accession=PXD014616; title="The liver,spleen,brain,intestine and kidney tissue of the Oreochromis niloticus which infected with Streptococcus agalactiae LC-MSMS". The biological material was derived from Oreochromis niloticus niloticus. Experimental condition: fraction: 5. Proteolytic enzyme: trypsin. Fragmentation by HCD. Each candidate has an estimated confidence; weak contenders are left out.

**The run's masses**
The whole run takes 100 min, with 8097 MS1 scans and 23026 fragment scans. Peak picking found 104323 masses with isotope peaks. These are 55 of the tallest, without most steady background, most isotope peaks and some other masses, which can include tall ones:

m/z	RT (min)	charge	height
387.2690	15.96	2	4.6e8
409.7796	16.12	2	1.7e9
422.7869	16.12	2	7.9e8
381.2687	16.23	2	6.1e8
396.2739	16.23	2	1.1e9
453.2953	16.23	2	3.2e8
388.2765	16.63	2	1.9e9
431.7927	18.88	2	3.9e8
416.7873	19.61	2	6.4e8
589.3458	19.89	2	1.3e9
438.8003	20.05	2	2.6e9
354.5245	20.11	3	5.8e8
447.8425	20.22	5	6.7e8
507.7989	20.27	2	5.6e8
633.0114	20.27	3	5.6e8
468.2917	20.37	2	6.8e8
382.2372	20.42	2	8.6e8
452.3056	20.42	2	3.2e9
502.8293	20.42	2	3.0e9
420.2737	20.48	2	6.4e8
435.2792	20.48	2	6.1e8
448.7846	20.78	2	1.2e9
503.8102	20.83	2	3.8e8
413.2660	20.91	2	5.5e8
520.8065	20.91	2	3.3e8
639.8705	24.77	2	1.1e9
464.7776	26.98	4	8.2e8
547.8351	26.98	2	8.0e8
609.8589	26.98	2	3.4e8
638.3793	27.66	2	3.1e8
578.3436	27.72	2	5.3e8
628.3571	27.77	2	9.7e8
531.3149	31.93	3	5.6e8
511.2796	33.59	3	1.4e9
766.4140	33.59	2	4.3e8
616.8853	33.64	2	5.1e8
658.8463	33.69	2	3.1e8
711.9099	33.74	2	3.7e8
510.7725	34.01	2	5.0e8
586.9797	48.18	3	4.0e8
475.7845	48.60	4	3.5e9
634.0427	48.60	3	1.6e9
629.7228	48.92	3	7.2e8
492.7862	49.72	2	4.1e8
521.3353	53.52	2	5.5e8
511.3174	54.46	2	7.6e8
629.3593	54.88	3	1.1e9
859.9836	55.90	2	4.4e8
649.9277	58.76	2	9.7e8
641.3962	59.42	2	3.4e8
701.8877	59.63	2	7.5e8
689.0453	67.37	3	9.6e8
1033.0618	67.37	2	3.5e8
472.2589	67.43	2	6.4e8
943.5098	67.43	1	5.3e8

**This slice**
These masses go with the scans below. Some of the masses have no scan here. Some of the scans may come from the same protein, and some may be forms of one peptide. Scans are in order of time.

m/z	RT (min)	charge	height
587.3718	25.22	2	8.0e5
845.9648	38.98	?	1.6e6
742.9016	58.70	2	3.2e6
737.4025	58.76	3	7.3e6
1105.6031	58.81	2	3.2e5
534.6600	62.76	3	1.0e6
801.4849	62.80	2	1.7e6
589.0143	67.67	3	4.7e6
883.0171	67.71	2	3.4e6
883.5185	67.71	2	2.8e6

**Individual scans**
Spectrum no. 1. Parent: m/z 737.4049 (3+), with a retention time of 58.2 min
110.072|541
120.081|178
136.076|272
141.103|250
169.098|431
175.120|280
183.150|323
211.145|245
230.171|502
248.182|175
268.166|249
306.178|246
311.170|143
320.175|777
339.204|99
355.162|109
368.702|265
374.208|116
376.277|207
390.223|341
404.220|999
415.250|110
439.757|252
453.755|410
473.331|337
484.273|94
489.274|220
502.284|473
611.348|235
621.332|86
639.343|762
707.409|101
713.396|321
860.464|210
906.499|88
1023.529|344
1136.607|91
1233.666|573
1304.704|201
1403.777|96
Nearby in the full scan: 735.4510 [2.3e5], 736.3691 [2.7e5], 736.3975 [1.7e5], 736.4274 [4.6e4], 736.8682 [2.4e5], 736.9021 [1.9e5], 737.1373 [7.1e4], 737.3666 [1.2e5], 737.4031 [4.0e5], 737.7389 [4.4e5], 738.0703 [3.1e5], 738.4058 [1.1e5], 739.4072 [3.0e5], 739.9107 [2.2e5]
Interpretation: (tmt)-NASHPAVAPIYFPQELAR
Reliability: 99%
Protein: Heme oxygenase (HMOX1, A0A669B1F9)
Peak labels:
175.120  y1
713.396  y6
860.464  y7
1023.529  y8
1136.607  y9
1233.666  y10
1304.704  y11
1403.777  y12
415.250  b2
502.284  b3
639.343  b4
320.175  b4++
368.702  b5++
404.220  b6++
906.499  b7
453.755  b7++
489.274  b8++
484.273  b3-H2O
621.332  b4-H2O
311.170  b4-H2O++
611.348  a4
141.103  PA-CO internal
169.098  PA internal
183.150  PI-CO internal
211.145  PI internal
268.166  PAV internal
339.204  PAVA internal
355.162  PQE internal
374.208  PIY internal
110.072  immonium H
120.081  immonium F
136.076  immonium Y
230.171  intact tag

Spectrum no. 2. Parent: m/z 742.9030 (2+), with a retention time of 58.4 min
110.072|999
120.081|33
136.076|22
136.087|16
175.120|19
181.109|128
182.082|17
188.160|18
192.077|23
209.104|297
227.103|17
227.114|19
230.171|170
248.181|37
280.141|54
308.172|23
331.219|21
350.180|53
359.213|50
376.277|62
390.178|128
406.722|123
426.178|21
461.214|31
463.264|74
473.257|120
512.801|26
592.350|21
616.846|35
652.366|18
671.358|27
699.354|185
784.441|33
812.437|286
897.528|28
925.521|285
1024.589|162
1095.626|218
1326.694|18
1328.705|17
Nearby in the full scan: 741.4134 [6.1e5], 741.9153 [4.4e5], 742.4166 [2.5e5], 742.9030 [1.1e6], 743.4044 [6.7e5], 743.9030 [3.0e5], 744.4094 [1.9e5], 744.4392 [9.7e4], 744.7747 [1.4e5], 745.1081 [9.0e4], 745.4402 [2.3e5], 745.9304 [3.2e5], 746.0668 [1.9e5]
Interpretation: (tmt)-ENPELLVAHAY
Reliability: 99%
Protein: Heme oxygenase (HMOX1, A0A669B1F9)
Peak labels:
182.082  y1
390.178  y3
461.214  y4
359.213  b1
473.257  b2
699.354  b4
812.437  b5
925.521  b6
1024.589  b7
1095.626  b8
616.846  b9++
652.366  b10++
331.219  a1
671.358  a4
784.441  a5
897.528  a6
181.109  AH-CO internal
209.104  AH internal
227.103  PE internal
280.141  AHA internal
308.172  VAH internal
110.072  immonium H
136.076  immonium Y
230.171  intact tag

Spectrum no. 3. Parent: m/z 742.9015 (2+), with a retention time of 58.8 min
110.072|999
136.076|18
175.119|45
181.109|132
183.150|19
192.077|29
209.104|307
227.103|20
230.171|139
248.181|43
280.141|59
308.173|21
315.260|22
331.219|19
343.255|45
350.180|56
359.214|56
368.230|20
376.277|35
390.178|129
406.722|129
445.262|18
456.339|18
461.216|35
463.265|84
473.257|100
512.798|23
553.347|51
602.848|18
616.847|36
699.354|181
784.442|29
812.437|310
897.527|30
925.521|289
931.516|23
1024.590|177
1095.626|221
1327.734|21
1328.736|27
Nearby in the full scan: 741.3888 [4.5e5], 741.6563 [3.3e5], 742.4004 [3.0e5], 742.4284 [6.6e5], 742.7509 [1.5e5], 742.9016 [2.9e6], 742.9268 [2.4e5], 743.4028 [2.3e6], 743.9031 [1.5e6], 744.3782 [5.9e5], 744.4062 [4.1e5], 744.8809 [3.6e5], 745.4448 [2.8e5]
The same precursor as scan 2 and at about the same time. Shared peaks include that scan's b4, b5, b6, b7, b8, b9++, y3 and y4.
Interpretation: (tmt)-ENPELLVAHAY
Reliability: 99%
Protein: Heme oxygenase (HMOX1, A0A669B1F9)
Peak labels:
390.178  y3
461.216  y4
359.214  b1
473.257  b2
699.354  b4
812.437  b5
925.521  b6
1024.590  b7
1095.626  b8
616.847  b9++
331.219  a1
445.262  a2
784.442  a5
897.527  a6
181.109  AH-CO internal
209.104  AH internal
227.103  PE internal
280.141  AHA internal
308.173  VAH internal
110.072  immonium H
136.076  immonium Y
230.171  intact tag

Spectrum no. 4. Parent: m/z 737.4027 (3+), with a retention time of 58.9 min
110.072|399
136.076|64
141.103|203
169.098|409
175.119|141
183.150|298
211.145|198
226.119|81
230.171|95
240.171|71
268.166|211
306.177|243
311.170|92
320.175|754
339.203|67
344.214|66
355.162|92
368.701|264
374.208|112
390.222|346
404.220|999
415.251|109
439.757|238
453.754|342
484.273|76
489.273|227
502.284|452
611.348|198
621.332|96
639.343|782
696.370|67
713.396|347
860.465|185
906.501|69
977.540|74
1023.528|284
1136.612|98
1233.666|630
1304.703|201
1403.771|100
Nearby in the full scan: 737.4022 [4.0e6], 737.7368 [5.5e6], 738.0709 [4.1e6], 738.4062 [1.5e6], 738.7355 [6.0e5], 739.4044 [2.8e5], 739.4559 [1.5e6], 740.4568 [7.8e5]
The same precursor as scan 1. Shared peaks include that scan's y1, y6, y7, y8, y9, y10, y11 and y12.
Interpretation: (tmt)-NASHPAVAPIYFPQELAR
Reliability: 99%
Protein: Heme oxygenase (HMOX1, A0A669B1F9)
Peak labels:
175.119  y1
713.396  y6
860.465  y7
1023.528  y8
1136.612  y9
1233.666  y10
1304.703  y11
1403.771  y12
344.214  b1
415.251  b2
502.284  b3
639.343  b4
320.175  b4++
368.701  b5++
404.220  b6++
906.501  b7
453.754  b7++
977.540  b8
489.273  b8++
696.370  y6-NH3
484.273  b3-H2O
621.332  b4-H2O
311.170  b4-H2O++
611.348  a4
141.103  PA-CO internal
169.098  PA internal
183.150  PI-CO internal
211.145  PI internal
226.119  PQ internal
268.166  PAV internal
339.203  PAVA internal
355.162  PQE internal
374.208  PIY internal
110.072  immonium H
136.076  immonium Y
230.171  intact tag

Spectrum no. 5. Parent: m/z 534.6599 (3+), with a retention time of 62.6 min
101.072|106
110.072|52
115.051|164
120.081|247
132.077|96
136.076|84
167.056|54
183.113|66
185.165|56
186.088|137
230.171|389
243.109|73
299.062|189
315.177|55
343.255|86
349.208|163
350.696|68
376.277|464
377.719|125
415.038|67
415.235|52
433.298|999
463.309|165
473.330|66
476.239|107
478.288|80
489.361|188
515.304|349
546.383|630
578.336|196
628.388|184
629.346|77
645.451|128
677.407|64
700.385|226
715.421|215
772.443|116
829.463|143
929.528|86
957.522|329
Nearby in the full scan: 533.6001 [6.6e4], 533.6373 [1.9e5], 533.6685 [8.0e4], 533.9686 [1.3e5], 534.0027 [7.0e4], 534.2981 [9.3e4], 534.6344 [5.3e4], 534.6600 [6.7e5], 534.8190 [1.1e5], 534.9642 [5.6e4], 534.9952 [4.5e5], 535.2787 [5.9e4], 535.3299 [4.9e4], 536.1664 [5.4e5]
Interpretation: (tmt)-LGDLSGGQVLGK(tmt)
Reliability: 99%
Protein: Heme oxygenase (HMOX1, A0A669B1F9)
Peak labels:
376.277  y1
433.298  y2
546.383  y3
645.451  y4
343.255  b1
515.304  b3
628.388  b4
715.421  b5
772.443  b6
829.463  b7
957.522  b8
929.528  a8
115.051  GG internal
186.088  GQ internal
243.109  GGQ internal
101.072  immonium Q
230.171  intact tag

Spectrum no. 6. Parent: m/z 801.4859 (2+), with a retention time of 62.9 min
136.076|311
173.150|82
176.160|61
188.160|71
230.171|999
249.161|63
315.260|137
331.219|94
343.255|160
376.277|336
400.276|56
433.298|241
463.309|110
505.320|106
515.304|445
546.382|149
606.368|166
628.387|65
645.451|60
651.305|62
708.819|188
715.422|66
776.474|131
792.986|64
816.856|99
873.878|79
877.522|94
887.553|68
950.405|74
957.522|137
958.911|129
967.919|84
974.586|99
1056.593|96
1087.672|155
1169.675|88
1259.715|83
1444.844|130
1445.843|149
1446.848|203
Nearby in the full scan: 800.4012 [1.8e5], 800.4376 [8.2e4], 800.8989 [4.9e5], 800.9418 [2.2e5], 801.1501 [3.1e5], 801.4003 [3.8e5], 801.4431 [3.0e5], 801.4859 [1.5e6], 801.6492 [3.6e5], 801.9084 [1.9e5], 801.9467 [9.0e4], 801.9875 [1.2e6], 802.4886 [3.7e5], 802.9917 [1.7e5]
The same neutral mass as scan 5, at another charge and at about the same time. The peaks in common include scan 5's b3, b4, b5, b8, y1, y2, y3 and y4.
Interpretation: (tmt)-LGDLSGGQVLGK(tmt)
Reliability: 99%
Protein: Heme oxygenase (HMOX1, A0A669B1F9)
Peak labels:
376.277  y1
433.298  y2
546.382  y3
645.451  y4
887.553  y7
974.586  y8
1087.672  y9
1259.715  y11
343.255  b1
400.276  b2
515.304  b3
628.387  b4
715.422  b5
957.522  b8
1056.593  b9
1169.675  b10
315.260  a1
230.171  intact tag

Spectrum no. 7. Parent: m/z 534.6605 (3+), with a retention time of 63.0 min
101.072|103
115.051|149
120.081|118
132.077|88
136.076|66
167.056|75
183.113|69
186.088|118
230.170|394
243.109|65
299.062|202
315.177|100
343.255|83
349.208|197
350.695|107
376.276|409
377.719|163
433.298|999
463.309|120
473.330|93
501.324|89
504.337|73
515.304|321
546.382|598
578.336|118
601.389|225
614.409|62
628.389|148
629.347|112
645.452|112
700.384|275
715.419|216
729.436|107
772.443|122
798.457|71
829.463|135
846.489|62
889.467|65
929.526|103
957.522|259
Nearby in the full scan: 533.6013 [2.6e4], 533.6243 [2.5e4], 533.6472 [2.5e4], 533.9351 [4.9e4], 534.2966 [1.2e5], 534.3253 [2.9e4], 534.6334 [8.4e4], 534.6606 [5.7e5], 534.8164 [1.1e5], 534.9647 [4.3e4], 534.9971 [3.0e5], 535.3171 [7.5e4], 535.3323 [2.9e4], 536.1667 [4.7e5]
Same precursor as scan 5 and at about the same time. Shared peaks include scan 5's b5, b6, b7, b8, y1, y2, y3 and y4.
Interpretation: (tmt)-LGDLSGGQVLGK(tmt)
Reliability: 99%
Protein: Heme oxygenase (HMOX1, A0A669B1F9)
Peak labels:
376.276  y1
433.298  y2
546.382  y3
645.452  y4
343.255  b1
515.304  b3
628.389  b4
715.419  b5
772.443  b6
829.463  b7
957.522  b8
929.526  a8
115.051  GG internal
186.088  GQ internal
243.109  GGQ internal
101.072  immonium Q
230.170  intact tag

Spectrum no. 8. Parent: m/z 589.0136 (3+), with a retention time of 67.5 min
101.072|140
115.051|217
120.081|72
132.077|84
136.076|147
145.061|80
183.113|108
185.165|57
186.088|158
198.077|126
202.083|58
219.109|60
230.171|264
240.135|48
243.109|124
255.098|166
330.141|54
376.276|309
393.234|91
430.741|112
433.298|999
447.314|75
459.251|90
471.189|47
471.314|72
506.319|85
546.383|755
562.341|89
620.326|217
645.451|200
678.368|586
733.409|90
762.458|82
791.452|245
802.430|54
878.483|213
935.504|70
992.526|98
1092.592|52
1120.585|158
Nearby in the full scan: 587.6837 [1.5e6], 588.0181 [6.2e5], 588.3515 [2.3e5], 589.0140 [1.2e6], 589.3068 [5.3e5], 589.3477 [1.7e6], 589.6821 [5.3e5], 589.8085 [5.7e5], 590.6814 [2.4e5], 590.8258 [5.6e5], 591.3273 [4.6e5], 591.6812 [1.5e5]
Compared with scan 7, this peptide measures about 163.06 Da heavier. Recurring here: scan 7's y1, y2, y3 and y4. Shifted by that mass: that scan's b1 to 506.319 (b2 here), b3 to 678.368 (b4 here), b4 to 791.452 (b5 here), b5 to 878.483 (b6 here), b6 to 935.504 (b7 here).
Interpretation: (tmt)-YLGDLSGGQVLGK(tmt)
Reliability: 99%
Protein: Heme oxygenase (HMOX1, A0A669B1F9)
Peak labels:
376.276  y1
433.298  y2
546.383  y3
645.451  y4
393.234  b1
506.319  b2
678.368  b4
791.452  b5
878.483  b6
935.504  b7
992.526  b8
1120.585  b9
1092.592  a9
115.051  GG internal
145.061  SG internal
186.088  GQ internal
202.083  SGG internal
243.109  GGQ internal
330.141  SGGQ internal
101.072  immonium Q
136.076  immonium Y
230.171  intact tag

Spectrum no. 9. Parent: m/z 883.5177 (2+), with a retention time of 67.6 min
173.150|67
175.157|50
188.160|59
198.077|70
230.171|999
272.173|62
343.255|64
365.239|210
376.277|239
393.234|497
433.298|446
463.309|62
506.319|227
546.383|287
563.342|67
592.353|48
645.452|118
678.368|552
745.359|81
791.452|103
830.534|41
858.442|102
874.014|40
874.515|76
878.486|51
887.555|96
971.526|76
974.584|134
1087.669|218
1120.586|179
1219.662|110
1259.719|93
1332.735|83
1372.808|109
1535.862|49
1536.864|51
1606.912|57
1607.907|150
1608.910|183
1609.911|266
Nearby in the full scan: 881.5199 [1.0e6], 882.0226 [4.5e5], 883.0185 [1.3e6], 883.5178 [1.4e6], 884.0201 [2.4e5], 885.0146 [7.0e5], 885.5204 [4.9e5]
Interpretation: (tmt)-YLGDLSGGQVLGK(tmt) via the M+1 peak
Reliability: 99%
Protein: Heme oxygenase (HMOX1, A0A669B1F9)
Peak labels:
376.277  y1
433.298  y2
546.383  y3
645.452  y4
830.534  y6
887.555  y7
974.584  y8
1087.669  y9
1259.719  y11
1372.808  y12
393.234  b1
506.319  b2
563.342  b3
678.368  b4
791.452  b5
878.486  b6
1120.586  b9
1219.662  b10
1332.735  b11
365.239  a1
874.014  precursor-H2O++
230.171  intact tag
874.515  precursor-H2O++ isotope

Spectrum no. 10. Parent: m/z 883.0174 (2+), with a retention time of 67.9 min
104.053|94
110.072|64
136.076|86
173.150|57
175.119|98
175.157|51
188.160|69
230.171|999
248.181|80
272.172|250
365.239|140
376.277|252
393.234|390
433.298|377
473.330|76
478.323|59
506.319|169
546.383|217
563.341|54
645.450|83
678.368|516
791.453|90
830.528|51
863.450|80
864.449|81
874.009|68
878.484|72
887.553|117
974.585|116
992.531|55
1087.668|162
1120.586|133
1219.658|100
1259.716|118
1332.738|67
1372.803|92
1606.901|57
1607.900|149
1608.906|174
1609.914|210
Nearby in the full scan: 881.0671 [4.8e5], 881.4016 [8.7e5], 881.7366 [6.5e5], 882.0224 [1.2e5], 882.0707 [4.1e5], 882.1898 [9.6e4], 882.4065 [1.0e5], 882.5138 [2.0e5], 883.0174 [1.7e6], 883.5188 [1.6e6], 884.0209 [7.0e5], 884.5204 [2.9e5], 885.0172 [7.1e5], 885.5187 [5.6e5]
Same neutral mass as scan 8, in a different charge state and at about the same time. The peaks in common include that scan's b5, b6, b8, b9, y1, y2, y3 and y4.
Interpretation: (tmt)-YLGDLSGGQVLGK(tmt)
Reliability: 99%
Protein: Heme oxygenase (HMOX1, A0A669B1F9)
Peak labels:
376.277  y1
433.298  y2
546.383  y3
645.450  y4
830.528  y6
887.553  y7
974.585  y8
1087.668  y9
1259.716  y11
1372.803  y12
393.234  b1
506.319  b2
563.341  b3
678.368  b4
791.453  b5
878.484  b6
992.531  b8
1120.586  b9
1219.658  b10
1332.738  b11
365.239  a1
478.323  a2
874.009  precursor-H2O++
136.076  immonium Y
230.171  intact tag

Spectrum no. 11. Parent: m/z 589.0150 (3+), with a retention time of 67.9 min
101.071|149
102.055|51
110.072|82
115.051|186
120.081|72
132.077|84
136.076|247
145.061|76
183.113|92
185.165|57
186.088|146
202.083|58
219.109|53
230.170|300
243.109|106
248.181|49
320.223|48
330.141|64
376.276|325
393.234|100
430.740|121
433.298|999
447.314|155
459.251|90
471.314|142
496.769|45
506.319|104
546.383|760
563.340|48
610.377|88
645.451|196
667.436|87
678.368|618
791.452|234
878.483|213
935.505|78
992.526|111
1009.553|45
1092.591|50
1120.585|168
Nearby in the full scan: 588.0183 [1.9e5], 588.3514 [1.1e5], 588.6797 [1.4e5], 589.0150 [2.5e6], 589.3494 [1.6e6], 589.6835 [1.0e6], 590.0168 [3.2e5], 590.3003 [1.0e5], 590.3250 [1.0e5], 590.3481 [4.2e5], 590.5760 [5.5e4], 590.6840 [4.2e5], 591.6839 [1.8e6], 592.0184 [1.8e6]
Same neutral mass as scan 10, at another charge and at about the same time. Recurring here: scan 10's b5, b6, b8, b9, y1, y2, y3 and y4.
Interpretation: (tmt)-YLGDLSGGQVLGK(tmt)
Reliability: 99%
Protein: Heme oxygenase (HMOX1, A0A669B1F9)
Peak labels:
376.276  y1
433.298  y2
546.383  y3
645.451  y4
393.234  b1
506.319  b2
563.340  b3
678.368  b4
791.452  b5
878.483  b6
935.505  b7
992.526  b8
1120.585  b9
1092.591  a9
115.051  GG internal
145.061  SG internal
186.088  GQ internal
202.083  SGG internal
243.109  GGQ internal
330.141  SGGQ internal
101.071  immonium Q
136.076  immonium Y
230.170  intact tag

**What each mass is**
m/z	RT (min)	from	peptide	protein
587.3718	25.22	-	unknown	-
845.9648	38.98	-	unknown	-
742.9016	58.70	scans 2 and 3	(tmt)-ENPELLVAHAY	HMOX1
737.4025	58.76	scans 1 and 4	(tmt)-NASHPAVAPIYFPQELAR	HMOX1
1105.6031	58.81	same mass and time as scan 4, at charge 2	(tmt)-NASHPAVAPIYFPQELAR	HMOX1
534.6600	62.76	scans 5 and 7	(tmt)-LGDLSGGQVLGK(tmt)	HMOX1
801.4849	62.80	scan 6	(tmt)-LGDLSGGQVLGK(tmt)	HMOX1
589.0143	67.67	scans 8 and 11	(tmt)-YLGDLSGGQVLGK(tmt)	HMOX1
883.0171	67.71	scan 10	(tmt)-YLGDLSGGQVLGK(tmt)	HMOX1
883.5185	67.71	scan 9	(tmt)-YLGDLSGGQVLGK(tmt) via the M+1 peak	HMOX1

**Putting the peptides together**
- Scans 1, 2, 3, 4, 5, 6, 7, 8, 9, 10 and 11: 4 peptides of Heme oxygenase (HMOX1, A0A669B1F9). These scans cover residues 74-91, 130-140 and 143-155 of its 271 residues.